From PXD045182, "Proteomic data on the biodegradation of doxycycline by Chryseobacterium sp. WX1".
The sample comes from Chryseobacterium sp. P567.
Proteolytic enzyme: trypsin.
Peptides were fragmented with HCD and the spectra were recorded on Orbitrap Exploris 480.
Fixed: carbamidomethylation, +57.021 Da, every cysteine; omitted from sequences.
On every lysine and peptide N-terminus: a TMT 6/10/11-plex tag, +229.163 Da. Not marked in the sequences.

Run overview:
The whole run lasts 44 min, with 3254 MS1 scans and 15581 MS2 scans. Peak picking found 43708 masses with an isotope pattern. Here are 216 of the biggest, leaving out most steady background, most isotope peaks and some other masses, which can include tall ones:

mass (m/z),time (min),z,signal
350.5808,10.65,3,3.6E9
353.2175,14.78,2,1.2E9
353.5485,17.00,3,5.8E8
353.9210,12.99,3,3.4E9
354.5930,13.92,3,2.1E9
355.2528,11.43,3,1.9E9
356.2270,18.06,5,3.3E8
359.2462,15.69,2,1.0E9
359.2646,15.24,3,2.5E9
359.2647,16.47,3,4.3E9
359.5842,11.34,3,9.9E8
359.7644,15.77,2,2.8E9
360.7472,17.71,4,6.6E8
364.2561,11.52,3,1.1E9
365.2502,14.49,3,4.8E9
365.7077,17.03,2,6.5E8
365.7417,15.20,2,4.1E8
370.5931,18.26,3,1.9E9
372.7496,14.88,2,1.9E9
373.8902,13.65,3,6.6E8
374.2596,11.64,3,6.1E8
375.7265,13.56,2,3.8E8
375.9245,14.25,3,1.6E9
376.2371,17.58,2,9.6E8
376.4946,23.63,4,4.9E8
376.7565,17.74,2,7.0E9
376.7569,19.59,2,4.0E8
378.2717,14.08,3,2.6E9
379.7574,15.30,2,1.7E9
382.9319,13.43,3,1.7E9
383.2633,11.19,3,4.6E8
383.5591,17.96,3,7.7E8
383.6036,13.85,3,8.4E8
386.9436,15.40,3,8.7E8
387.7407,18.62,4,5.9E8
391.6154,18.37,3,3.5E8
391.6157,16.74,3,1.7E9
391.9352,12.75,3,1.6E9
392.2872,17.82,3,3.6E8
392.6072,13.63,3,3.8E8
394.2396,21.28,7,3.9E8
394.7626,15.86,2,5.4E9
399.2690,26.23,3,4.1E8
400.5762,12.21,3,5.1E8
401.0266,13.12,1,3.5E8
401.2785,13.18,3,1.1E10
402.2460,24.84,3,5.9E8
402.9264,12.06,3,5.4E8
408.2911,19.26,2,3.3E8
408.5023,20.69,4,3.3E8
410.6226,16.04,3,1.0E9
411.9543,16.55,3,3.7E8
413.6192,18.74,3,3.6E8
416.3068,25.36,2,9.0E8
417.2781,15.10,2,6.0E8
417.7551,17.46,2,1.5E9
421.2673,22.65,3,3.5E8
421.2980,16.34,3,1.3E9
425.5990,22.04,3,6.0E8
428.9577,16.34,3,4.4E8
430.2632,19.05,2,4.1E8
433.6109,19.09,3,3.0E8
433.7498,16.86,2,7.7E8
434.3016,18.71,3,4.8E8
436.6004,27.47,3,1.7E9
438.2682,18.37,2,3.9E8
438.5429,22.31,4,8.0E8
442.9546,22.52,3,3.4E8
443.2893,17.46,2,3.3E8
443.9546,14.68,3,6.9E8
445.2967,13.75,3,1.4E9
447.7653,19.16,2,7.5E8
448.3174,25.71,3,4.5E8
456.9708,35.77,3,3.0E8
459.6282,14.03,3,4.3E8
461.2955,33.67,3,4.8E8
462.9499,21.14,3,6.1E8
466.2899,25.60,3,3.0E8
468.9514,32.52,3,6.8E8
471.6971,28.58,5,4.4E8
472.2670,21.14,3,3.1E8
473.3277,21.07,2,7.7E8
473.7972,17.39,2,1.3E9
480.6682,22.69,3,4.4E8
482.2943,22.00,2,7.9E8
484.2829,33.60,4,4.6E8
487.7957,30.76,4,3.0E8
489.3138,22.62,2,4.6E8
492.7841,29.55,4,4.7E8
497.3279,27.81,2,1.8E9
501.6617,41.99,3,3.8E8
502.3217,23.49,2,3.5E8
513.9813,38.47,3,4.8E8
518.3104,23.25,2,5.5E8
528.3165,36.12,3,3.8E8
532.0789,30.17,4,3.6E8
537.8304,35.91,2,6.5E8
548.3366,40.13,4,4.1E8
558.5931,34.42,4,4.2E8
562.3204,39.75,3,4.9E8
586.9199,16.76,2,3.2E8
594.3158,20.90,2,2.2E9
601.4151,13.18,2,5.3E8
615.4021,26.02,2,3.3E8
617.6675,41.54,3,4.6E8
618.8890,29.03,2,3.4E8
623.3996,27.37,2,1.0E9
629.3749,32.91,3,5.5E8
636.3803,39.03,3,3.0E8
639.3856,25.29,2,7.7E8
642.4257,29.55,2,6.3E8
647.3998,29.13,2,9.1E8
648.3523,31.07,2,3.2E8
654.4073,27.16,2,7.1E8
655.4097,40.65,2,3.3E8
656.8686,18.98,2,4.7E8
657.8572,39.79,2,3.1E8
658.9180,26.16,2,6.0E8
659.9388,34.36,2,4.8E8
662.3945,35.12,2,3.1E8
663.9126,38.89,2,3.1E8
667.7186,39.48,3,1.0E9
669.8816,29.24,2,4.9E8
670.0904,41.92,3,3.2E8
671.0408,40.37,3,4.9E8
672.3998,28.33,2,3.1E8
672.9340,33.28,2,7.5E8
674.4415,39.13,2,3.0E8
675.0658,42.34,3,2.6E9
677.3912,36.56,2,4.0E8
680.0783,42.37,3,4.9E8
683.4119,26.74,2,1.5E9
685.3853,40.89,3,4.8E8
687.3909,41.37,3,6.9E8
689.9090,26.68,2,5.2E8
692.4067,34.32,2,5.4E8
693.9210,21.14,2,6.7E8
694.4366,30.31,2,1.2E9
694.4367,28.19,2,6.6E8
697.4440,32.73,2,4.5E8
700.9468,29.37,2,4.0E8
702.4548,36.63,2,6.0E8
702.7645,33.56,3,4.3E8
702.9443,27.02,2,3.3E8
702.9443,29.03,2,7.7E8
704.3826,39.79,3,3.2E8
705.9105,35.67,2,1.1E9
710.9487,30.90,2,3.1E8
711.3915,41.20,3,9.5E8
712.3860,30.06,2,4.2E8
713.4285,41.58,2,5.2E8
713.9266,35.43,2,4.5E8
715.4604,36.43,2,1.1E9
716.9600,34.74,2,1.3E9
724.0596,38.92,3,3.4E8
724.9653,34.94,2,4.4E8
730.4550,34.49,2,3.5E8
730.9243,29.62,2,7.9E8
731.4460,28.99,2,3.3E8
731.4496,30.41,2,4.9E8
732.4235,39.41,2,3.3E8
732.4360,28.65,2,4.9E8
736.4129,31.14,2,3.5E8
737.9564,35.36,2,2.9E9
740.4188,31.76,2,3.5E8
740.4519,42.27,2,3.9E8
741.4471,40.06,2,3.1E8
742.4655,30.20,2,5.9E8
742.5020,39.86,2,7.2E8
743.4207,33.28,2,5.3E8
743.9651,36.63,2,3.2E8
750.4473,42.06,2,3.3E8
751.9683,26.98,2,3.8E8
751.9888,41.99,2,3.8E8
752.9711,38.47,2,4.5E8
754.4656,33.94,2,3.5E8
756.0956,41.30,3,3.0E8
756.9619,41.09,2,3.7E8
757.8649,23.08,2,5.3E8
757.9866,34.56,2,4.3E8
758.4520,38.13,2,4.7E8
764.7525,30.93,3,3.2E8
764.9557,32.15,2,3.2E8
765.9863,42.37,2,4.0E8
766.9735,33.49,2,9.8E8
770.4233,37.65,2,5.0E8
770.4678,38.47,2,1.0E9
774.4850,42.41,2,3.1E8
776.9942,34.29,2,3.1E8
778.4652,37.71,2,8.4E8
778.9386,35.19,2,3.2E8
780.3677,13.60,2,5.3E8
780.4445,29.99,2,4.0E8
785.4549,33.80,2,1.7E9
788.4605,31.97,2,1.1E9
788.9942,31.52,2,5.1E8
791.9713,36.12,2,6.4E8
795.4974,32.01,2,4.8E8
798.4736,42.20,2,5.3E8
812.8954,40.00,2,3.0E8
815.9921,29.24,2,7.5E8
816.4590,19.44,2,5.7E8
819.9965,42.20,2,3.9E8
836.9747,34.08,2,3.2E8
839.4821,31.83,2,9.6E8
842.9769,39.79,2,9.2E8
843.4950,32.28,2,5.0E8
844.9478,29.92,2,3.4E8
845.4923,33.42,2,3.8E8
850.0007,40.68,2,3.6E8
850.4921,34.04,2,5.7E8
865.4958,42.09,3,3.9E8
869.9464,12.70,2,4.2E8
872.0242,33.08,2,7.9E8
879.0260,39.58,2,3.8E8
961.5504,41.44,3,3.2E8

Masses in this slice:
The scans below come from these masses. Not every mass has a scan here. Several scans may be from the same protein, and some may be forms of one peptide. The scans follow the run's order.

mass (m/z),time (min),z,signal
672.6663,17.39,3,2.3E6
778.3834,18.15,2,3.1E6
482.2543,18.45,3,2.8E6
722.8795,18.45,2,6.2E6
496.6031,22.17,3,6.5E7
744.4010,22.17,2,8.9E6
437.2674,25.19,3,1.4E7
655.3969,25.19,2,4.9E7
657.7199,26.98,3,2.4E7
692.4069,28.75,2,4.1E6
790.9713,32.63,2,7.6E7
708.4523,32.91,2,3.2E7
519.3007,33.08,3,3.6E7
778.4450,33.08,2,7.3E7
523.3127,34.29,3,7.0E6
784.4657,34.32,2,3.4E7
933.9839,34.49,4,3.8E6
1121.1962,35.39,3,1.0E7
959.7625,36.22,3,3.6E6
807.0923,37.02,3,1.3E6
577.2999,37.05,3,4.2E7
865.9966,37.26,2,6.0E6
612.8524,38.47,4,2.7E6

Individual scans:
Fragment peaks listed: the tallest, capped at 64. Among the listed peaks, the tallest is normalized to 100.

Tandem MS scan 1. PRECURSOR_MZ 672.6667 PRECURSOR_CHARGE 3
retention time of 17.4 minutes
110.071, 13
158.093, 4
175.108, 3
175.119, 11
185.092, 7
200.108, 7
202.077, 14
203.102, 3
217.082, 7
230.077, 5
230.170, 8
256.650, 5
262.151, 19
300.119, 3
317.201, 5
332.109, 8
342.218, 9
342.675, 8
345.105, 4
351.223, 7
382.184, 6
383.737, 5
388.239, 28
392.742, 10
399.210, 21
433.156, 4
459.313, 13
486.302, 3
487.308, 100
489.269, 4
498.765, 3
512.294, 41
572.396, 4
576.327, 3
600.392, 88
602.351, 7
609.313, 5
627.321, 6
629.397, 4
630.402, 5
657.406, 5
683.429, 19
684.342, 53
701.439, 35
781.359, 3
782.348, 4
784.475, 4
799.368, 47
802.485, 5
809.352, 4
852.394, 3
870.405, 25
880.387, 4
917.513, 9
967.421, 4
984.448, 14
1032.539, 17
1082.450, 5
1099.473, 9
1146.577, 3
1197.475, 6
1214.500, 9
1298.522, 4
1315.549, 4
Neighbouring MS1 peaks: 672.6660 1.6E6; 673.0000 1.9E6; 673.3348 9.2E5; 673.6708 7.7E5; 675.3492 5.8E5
Putative peptide: SAVLPTDDDADGDIHSR via the M+3 peak, probability 0.85; or SAVLTPDDDADGDIHSR via the M+3 peak, probability 0.15
Source protein: Catalase-peroxidase (katG, A0A411DK29, Chryseobacterium indologenes)
Marked peaks (first sequence):
* 175.12 = y1
* 262.15 = y2
* 399.21 = y3
* 200.11 = y3++
* 512.29 = y4
* 256.65 = y4++
* 627.32 = y5
* 684.34 = y6
* 342.68 = y6++
* 799.37 = y7
* 870.41 = y8
* 317.20 = b1
* 388.24 = b2
* 487.31 = b3
* 600.39 = b4
* 158.09 = y1-NH3
* 382.18 = y3-NH3
* 609.31 = y5-H2O
* 781.36 = y7-H2O
* 782.35 = y7-NH3
* 852.39 = y8-H2O
* 967.42 = y9-H2O
* 1082.45 = y10-H2O
* 1197.48 = y11-H2O
* 1298.52 = y12-H2O
* 459.31 = a3
* 572.40 = a4
* 217.08 = internal TD
* 332.11 = internal TDD
* 110.07 = immonium H
* 230.17 = tag ion

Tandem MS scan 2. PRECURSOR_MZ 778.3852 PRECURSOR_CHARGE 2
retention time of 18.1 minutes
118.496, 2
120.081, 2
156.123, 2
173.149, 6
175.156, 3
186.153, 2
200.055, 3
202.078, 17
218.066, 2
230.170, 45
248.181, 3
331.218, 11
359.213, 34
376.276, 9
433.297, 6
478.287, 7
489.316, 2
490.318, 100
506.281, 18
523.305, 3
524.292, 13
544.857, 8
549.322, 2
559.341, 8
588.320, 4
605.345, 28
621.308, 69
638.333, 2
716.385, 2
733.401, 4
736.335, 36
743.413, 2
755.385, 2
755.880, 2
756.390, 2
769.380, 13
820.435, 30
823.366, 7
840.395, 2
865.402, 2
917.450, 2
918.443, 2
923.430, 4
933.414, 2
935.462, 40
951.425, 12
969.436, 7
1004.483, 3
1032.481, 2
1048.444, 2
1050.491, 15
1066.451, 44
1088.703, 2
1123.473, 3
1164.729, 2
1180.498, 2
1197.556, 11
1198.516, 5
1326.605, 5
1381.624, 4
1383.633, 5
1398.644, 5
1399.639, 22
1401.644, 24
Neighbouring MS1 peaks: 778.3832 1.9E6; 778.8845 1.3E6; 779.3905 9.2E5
Putative peptide: EFN[Deamidated]DSQN[Deamidated]GGK, probability 0.99
Source protein: Catalase-peroxidase (katG, A0A411DK29, Chryseobacterium indologenes)
Marked peaks:
* 376.28 = y1
* 433.30 = y2
* 490.32 = y3
* 605.35 = y4
* 733.40 = y5
* 820.44 = y6
* 935.46 = y7
* 1050.49 = y8
* 1197.56 = y9
* 359.21 = b1
* 506.28 = b2
* 621.31 = b3
* 736.34 = b4
* 823.37 = b5
* 951.43 = b6
* 1066.45 = b7
* 1123.47 = b8
* 1180.50 = b9
* 588.32 = y4-NH3
* 917.45 = y7-H2O
* 918.44 = y7-NH3
* 1032.48 = y8-H2O
* 933.41 = b6-H2O
* 1048.44 = b7-H2O
* 331.22 = a1
* 478.29 = a2
* 923.43 = a6
* 769.38 = precursor-H2O++
* 120.08 = immonium F
* 230.17 = tag ion

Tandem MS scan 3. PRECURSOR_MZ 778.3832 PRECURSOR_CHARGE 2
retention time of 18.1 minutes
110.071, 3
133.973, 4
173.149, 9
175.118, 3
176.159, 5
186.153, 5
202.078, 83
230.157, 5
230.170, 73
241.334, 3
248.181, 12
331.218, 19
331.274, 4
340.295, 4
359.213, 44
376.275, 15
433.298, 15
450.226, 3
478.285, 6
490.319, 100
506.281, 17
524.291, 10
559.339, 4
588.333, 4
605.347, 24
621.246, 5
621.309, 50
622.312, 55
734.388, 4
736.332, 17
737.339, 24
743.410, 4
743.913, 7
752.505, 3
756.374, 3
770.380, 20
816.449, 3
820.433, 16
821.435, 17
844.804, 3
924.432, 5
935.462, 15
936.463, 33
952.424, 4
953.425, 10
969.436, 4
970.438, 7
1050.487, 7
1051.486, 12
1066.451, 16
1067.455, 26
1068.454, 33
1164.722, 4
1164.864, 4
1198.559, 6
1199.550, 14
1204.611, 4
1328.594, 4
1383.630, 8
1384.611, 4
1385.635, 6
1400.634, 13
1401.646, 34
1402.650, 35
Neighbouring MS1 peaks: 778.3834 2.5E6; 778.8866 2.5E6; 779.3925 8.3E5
Same precursor as scan 2 and at about the same time. Recurring here: that scan's b7, y1, y2, y3, y4, y6, y7 and y8.
Putative peptide: EFN[Deamidated]DSQN[Deamidated]GGK, probability 0.99
Source protein: Catalase-peroxidase (katG, A0A411DK29, Chryseobacterium indologenes)
Marked peaks:
* 376.28 = y1
* 433.30 = y2
* 490.32 = y3
* 605.35 = y4
* 820.43 = y6
* 935.46 = y7
* 1050.49 = y8
* 359.21 = b1
* 506.28 = b2
* 621.31 = b3
* 736.33 = b4
* 1066.45 = b7
* 331.22 = a1
* 478.29 = a2
* 230.17 = tag ion
* 821.44 = y6 M+1

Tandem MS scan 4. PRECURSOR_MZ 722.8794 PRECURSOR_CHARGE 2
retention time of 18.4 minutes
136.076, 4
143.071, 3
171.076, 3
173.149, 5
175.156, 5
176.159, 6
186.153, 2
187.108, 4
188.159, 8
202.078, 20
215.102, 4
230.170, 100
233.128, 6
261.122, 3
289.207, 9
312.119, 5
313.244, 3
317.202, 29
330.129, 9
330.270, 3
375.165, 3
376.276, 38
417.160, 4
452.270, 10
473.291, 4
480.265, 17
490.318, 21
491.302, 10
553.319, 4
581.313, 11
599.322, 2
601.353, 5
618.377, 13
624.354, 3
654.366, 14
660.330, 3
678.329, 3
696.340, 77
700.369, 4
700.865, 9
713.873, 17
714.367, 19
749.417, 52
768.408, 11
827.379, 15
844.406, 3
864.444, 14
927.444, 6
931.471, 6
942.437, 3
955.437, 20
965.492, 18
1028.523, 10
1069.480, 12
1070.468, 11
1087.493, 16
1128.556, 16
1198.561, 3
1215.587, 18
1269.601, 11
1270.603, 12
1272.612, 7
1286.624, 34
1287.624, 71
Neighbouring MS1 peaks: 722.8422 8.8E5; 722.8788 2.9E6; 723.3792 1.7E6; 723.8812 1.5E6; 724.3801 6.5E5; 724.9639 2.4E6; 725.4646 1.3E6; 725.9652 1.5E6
Putative peptide: SYTDMQNK, probability 0.99
Source protein: XRE family transcriptional regulator (EU348_08100, A0A411DL94, Chryseobacterium indologenes)
Marked peaks:
* 376.28 = y1
* 490.32 = y2
* 618.38 = y3
* 749.42 = y4
* 864.44 = y5
* 965.49 = y6
* 1128.56 = y7
* 317.20 = b1
* 480.27 = b2
* 581.31 = b3
* 696.34 = b4
* 827.38 = b5
* 955.44 = b6
* 1069.48 = b7
* 473.29 = y2-NH3
* 601.35 = y3-NH3
* 678.33 = b4-H2O
* 289.21 = a1
* 452.27 = a2
* 553.32 = a3
* 927.44 = a6
* 713.87 = precursor-H2O++
* 714.37 = precursor-NH3++
* 136.08 = immonium Y
* 230.17 = tag ion

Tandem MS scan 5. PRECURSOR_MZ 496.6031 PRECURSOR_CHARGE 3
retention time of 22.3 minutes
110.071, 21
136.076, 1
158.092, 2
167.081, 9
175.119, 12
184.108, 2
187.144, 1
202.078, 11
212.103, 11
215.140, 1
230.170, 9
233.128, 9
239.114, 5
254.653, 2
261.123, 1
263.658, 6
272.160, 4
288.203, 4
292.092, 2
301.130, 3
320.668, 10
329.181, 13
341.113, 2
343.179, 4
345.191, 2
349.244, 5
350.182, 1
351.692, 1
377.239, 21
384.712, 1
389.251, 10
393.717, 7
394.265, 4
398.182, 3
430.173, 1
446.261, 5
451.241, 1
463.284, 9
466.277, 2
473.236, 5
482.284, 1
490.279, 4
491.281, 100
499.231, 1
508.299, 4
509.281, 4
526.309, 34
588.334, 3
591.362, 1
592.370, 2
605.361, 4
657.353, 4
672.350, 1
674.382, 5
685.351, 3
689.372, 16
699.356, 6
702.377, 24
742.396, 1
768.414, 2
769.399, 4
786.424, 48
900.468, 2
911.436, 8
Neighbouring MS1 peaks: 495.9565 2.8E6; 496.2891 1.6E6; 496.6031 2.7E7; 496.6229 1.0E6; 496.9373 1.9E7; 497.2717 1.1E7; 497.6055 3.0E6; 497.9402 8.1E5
Putative peptide: FNPNPYHTLR, probability 0.99
Source protein: TonB-dependent receptor (EU348_15540, A0A411DU58, Chryseobacterium indologenes)
Marked peaks:
* 175.12 = y1
* 288.20 = y2
* 389.25 = y3
* 526.31 = y4
* 263.66 = y4++
* 689.37 = y5
* 345.19 = y5++
* 786.42 = y6
* 393.72 = y6++
* 900.47 = y7
* 377.24 = b1
* 491.28 = b2
* 588.33 = b3
* 702.38 = b4
* 158.09 = y1-NH3
* 508.30 = y4-H2O
* 509.28 = y4-NH3
* 254.65 = y4-H2O++
* 672.35 = y5-NH3
* 768.41 = y6-H2O
* 769.40 = y6-NH3
* 384.71 = y6-H2O++
* 685.35 = b4-NH3
* 349.24 = a1
* 463.28 = a2
* 674.38 = a4
* 184.11 = internal NP-CO
* 187.14 = internal TL-CO
* 212.10 = internal NP
* 215.14 = internal TL
* 233.13 = internal PY-CO
* 239.11 = internal HT
* 261.12 = internal PY
* 301.13 = internal YH
* 398.18 = internal PYH
* 499.23 = internal PYHT
* 110.07 = immonium H
* 136.08 = immonium Y
* 230.17 = tag ion

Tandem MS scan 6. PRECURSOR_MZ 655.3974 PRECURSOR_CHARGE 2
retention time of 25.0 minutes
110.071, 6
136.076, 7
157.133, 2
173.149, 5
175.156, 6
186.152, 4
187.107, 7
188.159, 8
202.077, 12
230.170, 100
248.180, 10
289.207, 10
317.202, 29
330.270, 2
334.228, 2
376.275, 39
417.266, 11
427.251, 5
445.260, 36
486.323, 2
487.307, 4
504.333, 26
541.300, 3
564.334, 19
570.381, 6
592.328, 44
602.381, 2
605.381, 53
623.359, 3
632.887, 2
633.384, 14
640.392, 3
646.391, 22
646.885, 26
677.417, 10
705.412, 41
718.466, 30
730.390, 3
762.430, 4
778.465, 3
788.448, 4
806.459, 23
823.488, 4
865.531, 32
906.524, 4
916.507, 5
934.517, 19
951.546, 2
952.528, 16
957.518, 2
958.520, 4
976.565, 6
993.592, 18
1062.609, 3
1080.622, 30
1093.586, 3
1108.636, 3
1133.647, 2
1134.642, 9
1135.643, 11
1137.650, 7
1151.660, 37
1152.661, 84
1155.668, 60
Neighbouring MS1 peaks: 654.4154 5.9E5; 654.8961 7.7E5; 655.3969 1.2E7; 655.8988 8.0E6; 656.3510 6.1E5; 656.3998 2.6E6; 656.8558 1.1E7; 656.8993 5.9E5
Putative peptide: SQFLTQK, probability 0.99
Source protein: Uncharacterized protein (EU348_09955, A0A411DM96, Chryseobacterium indologenes)
Marked peaks:
* 376.28 = y1
* 504.33 = y2
* 605.38 = y3
* 718.47 = y4
* 865.53 = y5
* 993.59 = y6
* 317.20 = b1
* 445.26 = b2
* 592.33 = b3
* 705.41 = b4
* 806.46 = b5
* 934.52 = b6
* 486.32 = y2-H2O
* 487.31 = y2-NH3
* 976.57 = y6-NH3
* 427.25 = b2-H2O
* 788.45 = b5-H2O
* 916.51 = b6-H2O
* 289.21 = a1
* 417.27 = a2
* 564.33 = a3
* 677.42 = a4
* 778.47 = a5
* 906.52 = a6
* 646.39 = precursor-H2O++
* 646.89 = precursor-NH3++
* 230.17 = tag ion

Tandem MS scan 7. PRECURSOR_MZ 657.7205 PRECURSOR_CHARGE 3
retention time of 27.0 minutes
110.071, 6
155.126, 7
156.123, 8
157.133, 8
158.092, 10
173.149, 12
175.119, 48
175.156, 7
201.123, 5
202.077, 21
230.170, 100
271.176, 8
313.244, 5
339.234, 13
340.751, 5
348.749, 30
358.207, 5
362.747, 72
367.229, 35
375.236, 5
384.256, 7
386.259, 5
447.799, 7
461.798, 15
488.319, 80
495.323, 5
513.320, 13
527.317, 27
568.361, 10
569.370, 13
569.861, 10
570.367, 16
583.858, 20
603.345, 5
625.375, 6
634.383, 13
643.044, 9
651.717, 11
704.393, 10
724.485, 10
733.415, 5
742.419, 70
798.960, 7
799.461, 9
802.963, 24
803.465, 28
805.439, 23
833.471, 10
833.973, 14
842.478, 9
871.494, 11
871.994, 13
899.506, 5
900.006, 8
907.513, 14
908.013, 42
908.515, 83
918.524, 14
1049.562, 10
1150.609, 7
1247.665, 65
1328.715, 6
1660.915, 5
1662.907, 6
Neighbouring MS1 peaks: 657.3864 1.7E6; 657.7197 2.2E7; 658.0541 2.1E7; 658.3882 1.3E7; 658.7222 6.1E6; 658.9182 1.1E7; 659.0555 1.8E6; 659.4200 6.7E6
Putative peptide: HKPTMLTTDLSLR, probability 0.99
Source protein: Catalase-peroxidase (katG, A0A411DK29, Chryseobacterium indologenes)
Marked peaks:
* 175.12 = y1
* 375.24 = y3
* 488.32 = y4
* 603.35 = y5
* 704.39 = y6
* 805.44 = y7
* 918.52 = y8
* 1049.56 = y9
* 1150.61 = y10
* 1247.67 = y11
* 802.96 = y12++
* 367.23 = b1
* 724.49 = b2
* 362.75 = b2++
* 461.80 = b4++
* 527.32 = b5++
* 583.86 = b6++
* 634.38 = b7++
* 742.42 = b9++
* 798.96 = b10++
* 842.48 = b11++
* 158.09 = y1-NH3
* 271.18 = y2-NH3
* 358.21 = y3-NH3
* 625.38 = b7-H2O++
* 733.42 = b9-H2O++
* 833.47 = b11-H2O++
* 833.97 = b11-NH3++
* 339.23 = a1
* 651.72 = precursor-H2O+++
* 201.12 = internal LS
* 110.07 = immonium H
* 230.17 = tag ion
* 799.46 = b10++ M+1
* 803.47 = y12++ M+1

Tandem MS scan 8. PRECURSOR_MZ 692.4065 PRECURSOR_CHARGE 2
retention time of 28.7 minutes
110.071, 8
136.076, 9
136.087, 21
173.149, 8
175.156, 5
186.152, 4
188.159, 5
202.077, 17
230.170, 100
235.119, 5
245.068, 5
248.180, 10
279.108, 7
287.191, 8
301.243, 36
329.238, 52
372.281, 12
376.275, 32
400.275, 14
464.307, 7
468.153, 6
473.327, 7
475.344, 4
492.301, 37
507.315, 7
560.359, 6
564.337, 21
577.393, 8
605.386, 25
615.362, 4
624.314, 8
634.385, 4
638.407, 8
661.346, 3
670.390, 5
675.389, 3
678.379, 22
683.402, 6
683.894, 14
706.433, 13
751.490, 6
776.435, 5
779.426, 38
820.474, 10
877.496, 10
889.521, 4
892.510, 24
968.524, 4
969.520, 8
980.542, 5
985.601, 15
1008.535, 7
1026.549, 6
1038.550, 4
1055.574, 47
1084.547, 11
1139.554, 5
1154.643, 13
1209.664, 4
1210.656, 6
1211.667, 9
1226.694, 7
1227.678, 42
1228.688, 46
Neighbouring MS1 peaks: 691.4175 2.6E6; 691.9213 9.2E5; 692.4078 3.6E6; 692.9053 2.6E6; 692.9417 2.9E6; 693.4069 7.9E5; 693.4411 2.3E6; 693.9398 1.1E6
Putative peptide: VYLTNGMK, probability 0.99
Source protein: Putative beta-lactamase-inhibitor-like PepSY-like domain-containing protein (EU348_13035, A0A411DU23, Chryseobacterium indologenes)
Marked peaks:
* 376.28 = y1
* 507.32 = y2
* 564.34 = y3
* 678.38 = y4
* 779.43 = y5
* 892.51 = y6
* 1055.57 = y7
* 329.24 = b1
* 492.30 = b2
* 605.39 = b3
* 706.43 = b4
* 820.47 = b5
* 877.50 = b6
* 1008.54 = b7
* 1038.55 = y7-NH3
* 301.24 = a1
* 464.31 = a2
* 577.39 = a3
* 980.54 = a7
* 683.40 = precursor-H2O++
* 683.89 = precursor-NH3++
* 136.08 = immonium Y
* 230.17 = tag ion

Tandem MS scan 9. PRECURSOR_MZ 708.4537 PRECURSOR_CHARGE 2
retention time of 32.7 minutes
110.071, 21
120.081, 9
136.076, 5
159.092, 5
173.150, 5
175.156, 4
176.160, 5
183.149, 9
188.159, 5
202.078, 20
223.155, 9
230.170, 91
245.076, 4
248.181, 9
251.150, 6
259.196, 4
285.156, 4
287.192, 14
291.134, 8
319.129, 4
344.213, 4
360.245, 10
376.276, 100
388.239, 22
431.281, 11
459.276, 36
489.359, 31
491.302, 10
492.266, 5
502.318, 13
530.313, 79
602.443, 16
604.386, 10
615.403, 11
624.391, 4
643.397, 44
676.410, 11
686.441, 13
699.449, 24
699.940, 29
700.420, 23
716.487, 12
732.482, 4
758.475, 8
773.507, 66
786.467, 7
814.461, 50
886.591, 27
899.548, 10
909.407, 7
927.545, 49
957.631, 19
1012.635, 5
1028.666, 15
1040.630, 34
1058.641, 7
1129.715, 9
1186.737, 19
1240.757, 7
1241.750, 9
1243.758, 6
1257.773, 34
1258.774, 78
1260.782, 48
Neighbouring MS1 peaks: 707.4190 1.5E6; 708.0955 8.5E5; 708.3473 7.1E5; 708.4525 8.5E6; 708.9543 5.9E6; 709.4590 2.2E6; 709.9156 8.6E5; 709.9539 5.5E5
Putative peptide: GTAAIGNLIK, probability 0.99
Source protein: Ferric siderophore ABC transporter substrate-binding protein (EU348_18870, A0A411DS07, Chryseobacterium indologenes)
Marked peaks:
* 376.28 = y1
* 489.36 = y2
* 602.44 = y3
* 716.49 = y4
* 773.51 = y5
* 886.59 = y6
* 957.63 = y7
* 1028.67 = y8
* 1129.72 = y9
* 287.19 = b1
* 388.24 = b2
* 459.28 = b3
* 530.31 = b4
* 643.40 = b5
* 700.42 = b6
* 814.46 = b7
* 927.55 = b8
* 1040.63 = b9
* 259.20 = a1
* 360.25 = a2
* 431.28 = a3
* 502.32 = a4
* 615.40 = a5
* 786.47 = a7
* 899.55 = a8
* 1012.64 = a9
* 699.45 = precursor-H2O++
* 699.94 = precursor-NH3++
* 285.16 = internal IGN
* 230.17 = tag ion

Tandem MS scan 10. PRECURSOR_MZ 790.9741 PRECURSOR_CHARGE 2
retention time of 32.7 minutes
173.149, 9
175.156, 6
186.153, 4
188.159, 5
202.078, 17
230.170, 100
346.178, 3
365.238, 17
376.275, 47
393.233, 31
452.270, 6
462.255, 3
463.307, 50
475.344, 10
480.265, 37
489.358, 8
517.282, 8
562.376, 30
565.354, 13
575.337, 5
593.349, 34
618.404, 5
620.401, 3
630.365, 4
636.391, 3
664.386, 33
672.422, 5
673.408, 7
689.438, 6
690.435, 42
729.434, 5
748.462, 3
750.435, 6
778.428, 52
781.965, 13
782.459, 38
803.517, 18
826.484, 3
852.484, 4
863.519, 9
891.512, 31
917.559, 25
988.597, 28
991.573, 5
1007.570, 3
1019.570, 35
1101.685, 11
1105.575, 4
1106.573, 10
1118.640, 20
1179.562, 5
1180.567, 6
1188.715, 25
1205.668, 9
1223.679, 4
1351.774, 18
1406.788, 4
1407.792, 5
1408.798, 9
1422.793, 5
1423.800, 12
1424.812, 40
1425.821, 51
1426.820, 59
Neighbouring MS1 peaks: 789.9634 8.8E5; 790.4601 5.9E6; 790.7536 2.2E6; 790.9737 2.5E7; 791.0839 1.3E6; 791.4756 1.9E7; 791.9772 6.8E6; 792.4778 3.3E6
Putative peptide: YSLANIQVSK, probability 0.99
Source protein: TonB-dependent receptor (EU348_15540, A0A411DU58, Chryseobacterium indologenes)
Marked peaks:
* 376.28 = y1
* 463.31 = y2
* 562.38 = y3
* 690.44 = y4
* 803.52 = y5
* 917.56 = y6
* 988.60 = y7
* 1101.69 = y8
* 1188.72 = y9
* 393.23 = b1
* 480.27 = b2
* 593.35 = b3
* 664.39 = b4
* 778.43 = b5
* 891.51 = b6
* 1019.57 = b7
* 1118.64 = b8
* 1205.67 = b9
* 672.42 = y4-H2O
* 673.41 = y4-NH3
* 462.26 = b2-H2O
* 575.34 = b3-H2O
* 365.24 = a1
* 452.27 = a2
* 565.35 = a3
* 636.39 = a4
* 750.44 = a5
* 863.52 = a6
* 991.57 = a7
* 781.97 = precursor-H2O++
* 782.46 = precursor-NH3++
* 230.17 = tag ion

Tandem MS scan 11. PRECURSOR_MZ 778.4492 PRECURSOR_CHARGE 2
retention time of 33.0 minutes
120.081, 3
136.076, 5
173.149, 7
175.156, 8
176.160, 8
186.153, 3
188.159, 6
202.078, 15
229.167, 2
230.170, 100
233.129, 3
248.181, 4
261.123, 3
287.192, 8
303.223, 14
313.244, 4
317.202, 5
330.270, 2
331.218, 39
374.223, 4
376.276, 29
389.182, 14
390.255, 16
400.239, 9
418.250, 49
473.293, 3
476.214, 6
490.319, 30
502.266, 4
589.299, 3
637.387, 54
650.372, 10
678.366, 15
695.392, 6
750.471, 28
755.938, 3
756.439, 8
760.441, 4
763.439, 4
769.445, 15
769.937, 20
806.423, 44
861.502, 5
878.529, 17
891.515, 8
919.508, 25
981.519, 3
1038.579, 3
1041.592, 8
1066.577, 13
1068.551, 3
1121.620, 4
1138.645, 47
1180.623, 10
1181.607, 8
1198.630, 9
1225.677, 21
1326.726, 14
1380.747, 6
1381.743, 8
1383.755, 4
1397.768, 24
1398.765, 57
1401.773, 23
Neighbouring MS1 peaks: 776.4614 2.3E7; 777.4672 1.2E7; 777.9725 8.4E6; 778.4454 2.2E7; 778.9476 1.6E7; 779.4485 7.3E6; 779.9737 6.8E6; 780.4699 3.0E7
Putative peptide: TSPYQIFNK, probability 0.99
Source protein: a variant or close relative of Bifunctional metallophosphatase/5'-nucleotidase (EG352_19580, A0AAD0Z2K4, Chryseobacterium indologenes)
Marked peaks:
* 376.28 = y1
* 490.32 = y2
* 637.39 = y3
* 750.47 = y4
* 878.53 = y5
* 1041.59 = y6
* 1138.65 = y7
* 1225.68 = y8
* 331.22 = b1
* 418.25 = b2
* 678.37 = b4
* 806.42 = b5
* 919.51 = b6
* 1066.58 = b7
* 1180.62 = b8
* 473.29 = y2-NH3
* 861.50 = y5-NH3
* 1121.62 = y7-NH3
* 400.24 = b2-H2O
* 303.22 = a1
* 390.26 = a2
* 650.37 = a4
* 891.52 = a6
* 1038.58 = a7
* 769.45 = precursor-H2O++
* 769.94 = precursor-NH3++
* 233.13 = internal PY-CO
* 261.12 = internal PY
* 389.18 = internal PYQ
* 476.21 = internal SPYQ
* 502.27 = internal PYQI
* 120.08 = immonium F
* 136.08 = immonium Y
* 230.17 = tag ion

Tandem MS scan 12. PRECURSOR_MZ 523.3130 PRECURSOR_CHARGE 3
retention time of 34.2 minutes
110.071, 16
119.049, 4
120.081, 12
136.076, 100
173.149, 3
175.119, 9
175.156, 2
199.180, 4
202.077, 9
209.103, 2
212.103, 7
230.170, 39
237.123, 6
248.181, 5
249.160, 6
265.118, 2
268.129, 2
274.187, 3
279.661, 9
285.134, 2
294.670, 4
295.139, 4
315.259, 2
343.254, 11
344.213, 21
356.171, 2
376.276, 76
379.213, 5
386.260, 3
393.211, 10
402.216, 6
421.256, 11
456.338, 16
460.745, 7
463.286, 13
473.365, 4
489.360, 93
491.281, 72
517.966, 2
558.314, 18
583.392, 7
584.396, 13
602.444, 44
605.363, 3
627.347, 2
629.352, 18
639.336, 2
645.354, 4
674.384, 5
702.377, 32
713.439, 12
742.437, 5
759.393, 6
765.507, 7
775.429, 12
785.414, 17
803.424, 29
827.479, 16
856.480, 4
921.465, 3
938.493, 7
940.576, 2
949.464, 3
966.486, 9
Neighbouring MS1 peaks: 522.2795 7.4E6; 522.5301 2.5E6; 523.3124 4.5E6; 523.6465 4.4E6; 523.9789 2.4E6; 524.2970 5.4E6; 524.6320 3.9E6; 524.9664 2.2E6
Putative peptide: NFPNTYIIK, probability 0.99
Source protein: Putative beta-lactamase-inhibitor-like PepSY-like domain-containing protein (EU348_13035, A0A411DU23, Chryseobacterium indologenes)
Marked peaks:
* 376.28 = y1
* 489.36 = y2
* 602.44 = y3
* 765.51 = y4
* 344.21 = b1
* 491.28 = b2
* 702.38 = b4
* 803.42 = b5
* 966.49 = b6
* 785.41 = b5-H2O
* 949.46 = b6-NH3
* 463.29 = a2
* 674.38 = a4
* 775.43 = a5
* 938.49 = a6
* 212.10 = internal PN
* 237.12 = internal TY-CO
* 265.12 = internal TY
* 120.08 = immonium F
* 136.08 = immonium Y
* 230.17 = tag ion

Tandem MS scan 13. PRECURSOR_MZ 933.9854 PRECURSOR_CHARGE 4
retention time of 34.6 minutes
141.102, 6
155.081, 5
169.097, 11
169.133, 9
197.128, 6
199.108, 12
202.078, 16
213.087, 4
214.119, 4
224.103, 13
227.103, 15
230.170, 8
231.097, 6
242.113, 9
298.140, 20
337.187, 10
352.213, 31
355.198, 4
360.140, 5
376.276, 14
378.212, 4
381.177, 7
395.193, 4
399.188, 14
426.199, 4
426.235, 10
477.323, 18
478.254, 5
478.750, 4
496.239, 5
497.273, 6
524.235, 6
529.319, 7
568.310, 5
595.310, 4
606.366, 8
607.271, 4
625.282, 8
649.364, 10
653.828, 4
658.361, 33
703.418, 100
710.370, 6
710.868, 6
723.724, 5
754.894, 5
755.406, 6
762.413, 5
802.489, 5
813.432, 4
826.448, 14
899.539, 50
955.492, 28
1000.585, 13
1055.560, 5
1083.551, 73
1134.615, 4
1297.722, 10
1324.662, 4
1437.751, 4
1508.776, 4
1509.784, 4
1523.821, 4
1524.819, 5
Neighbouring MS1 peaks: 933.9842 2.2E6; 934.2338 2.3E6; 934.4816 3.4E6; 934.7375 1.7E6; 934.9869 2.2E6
Putative peptide: GIEEPAEQPGSLAAATEEVTPEPAETPVPETK, probability 0.99
Source protein: Ferric siderophore ABC transporter substrate-binding protein (EU348_18870, A0A411DS07, Chryseobacterium indologenes)
Marked peaks:
* 376.28 = y1
* 477.32 = y2
* 606.37 = y3
* 703.42 = y4
* 352.21 = y4++
* 802.49 = y5
* 899.54 = y6
* 1000.59 = y7
* 1297.72 = y10
* 649.36 = y10++
* 1523.82 = y12
* 762.41 = y12++
* 529.32 = b3
* 658.36 = b4
* 826.45 = b6
* 955.49 = b7
* 1083.55 = b8
* 1324.66 = b11
* 1437.75 = b12
* 1508.78 = b13
* 1055.56 = a8
* 141.10 = internal PA-CO
* 155.08 = internal PG
* 169.10 = internal PA
* 169.13 = internal PV-CO
* 197.13 = internal PV
* 199.11 = internal TP
* 213.09 = internal TE-H2O
* 214.12 = internal AAA
* 224.10 = internal PGS-H2O
* 227.10 = internal EP
* 231.10 = internal TE
* 242.11 = internal PGS
* 298.14 = internal EPA
* 355.20 = internal PGSL
* 360.14 = internal TEE
* 395.19 = internal PEPA
* 399.19 = internal PAET
* 426.20 = internal PAEQ
* 426.24 = internal PGSLA
* 496.24 = internal PAETP
* 497.27 = internal PGSLAA
* 524.24 = internal PEPAE
* 595.31 = internal PAETPV
* 625.28 = internal PEPAET
* 230.17 = tag ion
* 1509.78 = b13 M+1
* 1524.82 = y12 M+1

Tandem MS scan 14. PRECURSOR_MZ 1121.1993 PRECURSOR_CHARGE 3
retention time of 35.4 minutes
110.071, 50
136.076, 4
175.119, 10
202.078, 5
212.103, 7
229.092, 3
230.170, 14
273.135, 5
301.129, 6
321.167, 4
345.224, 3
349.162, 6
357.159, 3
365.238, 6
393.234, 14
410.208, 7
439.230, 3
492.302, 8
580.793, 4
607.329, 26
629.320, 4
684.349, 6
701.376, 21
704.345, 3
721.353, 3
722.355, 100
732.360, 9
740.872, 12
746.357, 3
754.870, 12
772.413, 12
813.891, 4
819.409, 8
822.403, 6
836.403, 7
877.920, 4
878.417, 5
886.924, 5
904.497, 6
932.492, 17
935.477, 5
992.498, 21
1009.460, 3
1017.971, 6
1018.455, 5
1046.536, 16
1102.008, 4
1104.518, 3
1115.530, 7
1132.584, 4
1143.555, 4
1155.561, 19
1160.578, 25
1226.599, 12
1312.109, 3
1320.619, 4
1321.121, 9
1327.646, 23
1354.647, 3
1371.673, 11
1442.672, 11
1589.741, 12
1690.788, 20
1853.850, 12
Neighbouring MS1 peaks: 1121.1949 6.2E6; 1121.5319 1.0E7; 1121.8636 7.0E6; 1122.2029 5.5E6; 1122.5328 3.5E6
Putative peptide: unidentified

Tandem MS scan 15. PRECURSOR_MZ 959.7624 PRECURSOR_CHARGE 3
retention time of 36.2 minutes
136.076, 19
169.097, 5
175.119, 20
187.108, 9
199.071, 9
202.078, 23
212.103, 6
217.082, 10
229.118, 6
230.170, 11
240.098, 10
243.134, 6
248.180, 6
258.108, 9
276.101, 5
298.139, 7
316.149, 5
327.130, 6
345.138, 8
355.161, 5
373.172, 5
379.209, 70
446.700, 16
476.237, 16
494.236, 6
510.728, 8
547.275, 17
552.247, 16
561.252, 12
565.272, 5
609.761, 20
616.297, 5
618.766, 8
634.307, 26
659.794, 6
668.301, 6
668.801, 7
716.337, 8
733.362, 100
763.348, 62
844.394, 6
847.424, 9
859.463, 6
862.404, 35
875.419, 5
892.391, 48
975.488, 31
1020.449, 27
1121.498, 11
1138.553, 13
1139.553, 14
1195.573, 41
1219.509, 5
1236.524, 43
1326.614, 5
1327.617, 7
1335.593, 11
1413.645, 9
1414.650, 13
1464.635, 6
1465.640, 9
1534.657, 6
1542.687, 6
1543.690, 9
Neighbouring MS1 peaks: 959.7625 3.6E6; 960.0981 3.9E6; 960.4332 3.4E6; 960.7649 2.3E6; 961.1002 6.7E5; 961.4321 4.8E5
Putative peptide: MDASQ[Deamidated]EQTDVESMGYLEPAADGFR, probability 0.99
Source protein: Catalase-peroxidase (katG, A0A411DK29, Chryseobacterium indologenes)
Marked peaks:
* 175.12 = y1
* 379.21 = y3
* 494.24 = y4
* 565.27 = y5
* 733.36 = y7
* 862.40 = y8
* 975.49 = y9
* 1138.55 = y10
* 1195.57 = y11
* 1326.61 = y12
* 1413.65 = y13
* 1542.69 = y14
* 476.24 = b2
* 547.28 = b3
* 634.31 = b4
* 763.35 = b5
* 892.39 = b6
* 1020.45 = b7
* 1121.50 = b8
* 1236.52 = b9
* 1335.59 = b10
* 1464.64 = b11
* 716.34 = y7-NH3
* 844.39 = y8-H2O
* 616.30 = b4-H2O
* 1219.51 = b9-NH3
* 169.10 = internal PA
* 199.07 = internal SQ[Deamidated]-H2O
* 217.08 = internal SQ[Deamidated]
* 229.12 = internal VE
* 240.10 = internal EQ-H2O
* 243.13 = internal LE
* 258.11 = internal EQ
* 276.10 = internal SMG
* 298.14 = internal EPA
* 316.15 = internal TDV
* 327.13 = internal QTD-H2O
* 345.14 = internal QTD
* 355.16 = internal PAAD
* 136.08 = immonium Y
* 230.17 = tag ion
* 1139.55 = y10 M+1
* 1327.62 = y12 M+1
* 1414.65 = y13 M+1
* 1465.64 = b11 M+1
* 1543.69 = y14 M+1

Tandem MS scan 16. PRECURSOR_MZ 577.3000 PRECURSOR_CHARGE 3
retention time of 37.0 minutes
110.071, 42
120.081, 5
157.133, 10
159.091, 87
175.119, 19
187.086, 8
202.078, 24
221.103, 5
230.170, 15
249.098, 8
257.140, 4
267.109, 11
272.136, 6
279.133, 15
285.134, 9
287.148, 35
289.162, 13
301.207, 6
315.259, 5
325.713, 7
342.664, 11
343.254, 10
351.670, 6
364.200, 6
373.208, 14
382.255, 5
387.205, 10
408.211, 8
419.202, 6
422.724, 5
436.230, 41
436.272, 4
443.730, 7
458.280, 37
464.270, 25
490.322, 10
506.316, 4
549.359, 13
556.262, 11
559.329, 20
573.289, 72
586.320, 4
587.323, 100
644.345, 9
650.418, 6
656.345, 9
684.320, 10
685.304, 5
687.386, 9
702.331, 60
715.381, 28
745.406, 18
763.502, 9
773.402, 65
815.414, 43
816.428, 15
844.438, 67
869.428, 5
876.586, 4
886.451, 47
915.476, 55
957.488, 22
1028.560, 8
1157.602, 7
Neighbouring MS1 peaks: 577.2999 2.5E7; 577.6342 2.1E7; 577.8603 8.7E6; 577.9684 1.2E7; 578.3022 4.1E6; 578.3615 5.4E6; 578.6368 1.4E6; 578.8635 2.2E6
Putative peptide: LDEWAALEHFNR, probability 0.99
Source protein: FkbM family methyltransferase (EU348_16970, A0A411DQY2, Chryseobacterium indologenes)
Marked peaks:
* 175.12 = y1
* 289.16 = y2
* 436.23 = y3
* 573.29 = y4
* 287.15 = y4++
* 702.33 = y5
* 351.67 = y5++
* 815.41 = y6
* 408.21 = y6++
* 886.45 = y7
* 443.73 = y7++
* 957.49 = y8
* 343.25 = b1
* 458.28 = b2
* 587.32 = b3
* 773.40 = b4
* 844.44 = b5
* 915.48 = b6
* 1028.56 = b7
* 1157.60 = b8
* 272.14 = y2-NH3
* 419.20 = y3-NH3
* 556.26 = y4-NH3
* 684.32 = y5-H2O
* 685.30 = y5-NH3
* 342.66 = y5-H2O++
* 869.43 = y7-NH3
* 315.26 = a1
* 559.33 = a3
* 745.41 = a4
* 249.10 = internal EH-H2O
* 257.14 = internal HF-CO
* 267.11 = internal EH
* 285.13 = internal HF
* 110.07 = immonium H
* 120.08 = immonium F
* 159.09 = immonium W
* 230.17 = tag ion

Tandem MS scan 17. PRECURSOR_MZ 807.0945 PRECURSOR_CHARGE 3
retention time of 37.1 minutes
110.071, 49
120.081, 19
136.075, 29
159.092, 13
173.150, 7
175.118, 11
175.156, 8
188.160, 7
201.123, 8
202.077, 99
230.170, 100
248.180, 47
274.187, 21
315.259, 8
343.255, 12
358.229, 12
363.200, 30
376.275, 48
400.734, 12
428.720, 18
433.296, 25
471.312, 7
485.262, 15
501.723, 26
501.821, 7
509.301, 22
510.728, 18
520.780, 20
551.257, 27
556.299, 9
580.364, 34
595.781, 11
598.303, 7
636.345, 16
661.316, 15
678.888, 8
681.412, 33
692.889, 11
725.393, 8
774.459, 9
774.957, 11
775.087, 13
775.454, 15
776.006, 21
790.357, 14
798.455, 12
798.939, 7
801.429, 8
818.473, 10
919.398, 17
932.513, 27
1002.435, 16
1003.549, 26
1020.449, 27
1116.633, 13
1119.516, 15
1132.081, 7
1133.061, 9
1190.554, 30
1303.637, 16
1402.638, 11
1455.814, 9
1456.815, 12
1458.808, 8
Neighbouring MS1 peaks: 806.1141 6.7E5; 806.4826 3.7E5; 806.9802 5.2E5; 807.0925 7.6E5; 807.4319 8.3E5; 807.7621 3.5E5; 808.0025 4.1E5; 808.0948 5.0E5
Putative peptide: AMNDEETVALIAGGHTFGK, probability 0.99
Source protein: Catalase-peroxidase (katG, A0A411DK29, Chryseobacterium indologenes)
Marked peaks:
* 376.28 = y1
* 433.30 = y2
* 580.36 = y3
* 681.41 = y4
* 818.47 = y5
* 932.51 = y7
* 1003.55 = y8
* 1116.63 = y9
* 661.32 = b4
* 790.36 = b5
* 919.40 = b6
* 1020.45 = b7
* 1119.52 = b8
* 1190.55 = b9
* 1303.64 = b10
* 400.73 = y5-H2O++
* 1002.44 = b7-H2O
* 110.07 = immonium H
* 120.08 = immonium F
* 230.17 = tag ion

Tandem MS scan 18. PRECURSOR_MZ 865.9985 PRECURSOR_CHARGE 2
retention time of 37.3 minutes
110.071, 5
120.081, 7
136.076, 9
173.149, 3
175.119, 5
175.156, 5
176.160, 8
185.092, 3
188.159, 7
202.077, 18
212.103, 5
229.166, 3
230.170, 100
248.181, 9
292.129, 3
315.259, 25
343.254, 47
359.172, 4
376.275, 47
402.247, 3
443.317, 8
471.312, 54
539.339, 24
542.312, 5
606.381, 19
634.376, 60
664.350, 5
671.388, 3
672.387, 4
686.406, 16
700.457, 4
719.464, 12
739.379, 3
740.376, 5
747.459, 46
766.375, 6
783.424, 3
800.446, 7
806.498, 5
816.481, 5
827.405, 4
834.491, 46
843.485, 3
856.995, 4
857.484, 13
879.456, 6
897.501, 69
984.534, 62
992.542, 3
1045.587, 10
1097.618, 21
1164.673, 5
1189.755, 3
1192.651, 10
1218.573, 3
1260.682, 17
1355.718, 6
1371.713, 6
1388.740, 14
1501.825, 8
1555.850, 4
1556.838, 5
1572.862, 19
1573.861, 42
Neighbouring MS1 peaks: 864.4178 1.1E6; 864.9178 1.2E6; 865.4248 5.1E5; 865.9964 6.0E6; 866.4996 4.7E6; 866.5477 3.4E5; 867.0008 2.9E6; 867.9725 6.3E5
Putative peptide: LQYISPNFYK, probability 0.99
Source protein: FkbM family methyltransferase (EU348_16970, A0A411DQY2, Chryseobacterium indologenes)
Marked peaks:
* 376.28 = y1
* 539.34 = y2
* 686.41 = y3
* 800.45 = y4
* 897.50 = y5
* 984.53 = y6
* 1097.62 = y7
* 1260.68 = y8
* 1388.74 = y9
* 343.25 = b1
* 471.31 = b2
* 634.38 = b3
* 747.46 = b4
* 834.49 = b5
* 1045.59 = b7
* 1192.65 = b8
* 1355.72 = b9
* 783.42 = y4-NH3
* 1371.71 = y9-NH3
* 816.48 = b5-H2O
* 315.26 = a1
* 443.32 = a2
* 606.38 = a3
* 719.46 = a4
* 806.50 = a5
* 857.00 = precursor-H2O++
* 857.48 = precursor-NH3++
* 185.09 = internal SP
* 212.10 = internal PN
* 292.13 = internal QY
* 359.17 = internal PNF
* 120.08 = immonium F
* 136.08 = immonium Y
* 230.17 = tag ion

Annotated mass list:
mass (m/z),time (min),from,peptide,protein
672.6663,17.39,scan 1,SAVLPTDDDADGDIHSR via the M+3 peak,katG
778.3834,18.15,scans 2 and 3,EFN[Deamidated]DSQN[Deamidated]GGK,katG
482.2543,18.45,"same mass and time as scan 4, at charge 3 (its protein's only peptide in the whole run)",SYTDMQNK,XRE family transcriptional regulator (A0A411DL94) (rests on one peptide)
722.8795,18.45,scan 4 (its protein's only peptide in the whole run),SYTDMQNK,XRE family transcriptional regulator (A0A411DL94) (rests on one peptide)
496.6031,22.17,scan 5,FNPNPYHTLR,TonB-dependent receptor (A0A411DU58)
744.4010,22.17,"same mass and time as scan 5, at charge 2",FNPNPYHTLR,TonB-dependent receptor (A0A411DU58)
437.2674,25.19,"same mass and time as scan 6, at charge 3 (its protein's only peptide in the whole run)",SQFLTQK,Uncharacterized protein (A0A411DM96) (rests on one peptide)
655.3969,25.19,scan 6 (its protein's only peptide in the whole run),SQFLTQK,Uncharacterized protein (A0A411DM96) (rests on one peptide)
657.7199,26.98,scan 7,HKPTMLTTDLSLR,katG
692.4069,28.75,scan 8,VYLTNGMK,Putative beta-lactamase-inhibitor-like PepSY-like domain-containing protein (A0A411DU23)
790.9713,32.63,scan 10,YSLANIQVSK,TonB-dependent receptor (A0A411DU58)
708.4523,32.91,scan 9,GTAAIGNLIK,Ferric siderophore ABC transporter substrate-binding protein (A0A411DS07)
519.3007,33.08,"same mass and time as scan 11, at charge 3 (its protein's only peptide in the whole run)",TSPYQIFNK,a variant or close relative of Bifunctional metallophosphatase/5'-nucleotidase (A0AAD0Z2K4) (rests on one peptide)
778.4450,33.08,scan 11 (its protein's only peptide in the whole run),TSPYQIFNK,a variant or close relative of Bifunctional metallophosphatase/5'-nucleotidase (A0AAD0Z2K4) (rests on one peptide)
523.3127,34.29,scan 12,NFPNTYIIK,Putative beta-lactamase-inhibitor-like PepSY-like domain-containing protein (A0A411DU23)
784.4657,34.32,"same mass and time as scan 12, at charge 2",NFPNTYIIK,Putative beta-lactamase-inhibitor-like PepSY-like domain-containing protein (A0A411DU23)
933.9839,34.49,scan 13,GIEEPAEQPGSLAAATEEVTPEPAETPVPETK,Ferric siderophore ABC transporter substrate-binding protein (A0A411DS07)
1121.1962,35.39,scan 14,not assigned,-
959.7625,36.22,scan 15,MDASQ[Deamidated]EQTDVESMGYLEPAADGFR,katG
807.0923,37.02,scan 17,AMNDEETVALIAGGHTFGK,katG
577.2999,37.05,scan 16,LDEWAALEHFNR,FkbM family methyltransferase (A0A411DQY2)
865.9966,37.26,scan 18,LQYISPNFYK,FkbM family methyltransferase (A0A411DQY2)
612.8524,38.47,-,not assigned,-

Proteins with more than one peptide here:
- Scans 1, 2, 3, 7, 15 and 17: 5 peptides of Catalase-peroxidase (katG, A0A411DK29, Chryseobacterium indologenes). These scans cover residues 218-234, 276-294, 392-404, 545-554 and 590-613 of its 759 residues.
- Scans 5 and 10: 2 peptides of TonB-dependent receptor (EU348_15540, A0A411DU58, Chryseobacterium indologenes). These scans cover residues 414-423 and 603-612 of its 682 residues.
- Scans 8 and 12: 2 peptides of Putative beta-lactamase-inhibitor-like PepSY-like domain-containing protein (EU348_13035, A0A411DU23, Chryseobacterium indologenes). These scans cover residues 57-64 and 99-107 of its 138 residues.
- Scans 9 and 13: 2 peptides of Ferric siderophore ABC transporter substrate-binding protein (EU348_18870, A0A411DS07, Chryseobacterium indologenes). These scans cover residues 64-95 and 169-178 of its 296 residues.
- Scans 16 and 18: 2 peptides of FkbM family methyltransferase (EU348_16970, A0A411DQY2, Chryseobacterium indologenes). These scans cover residues 11-20 and 154-165 of its 264 residues.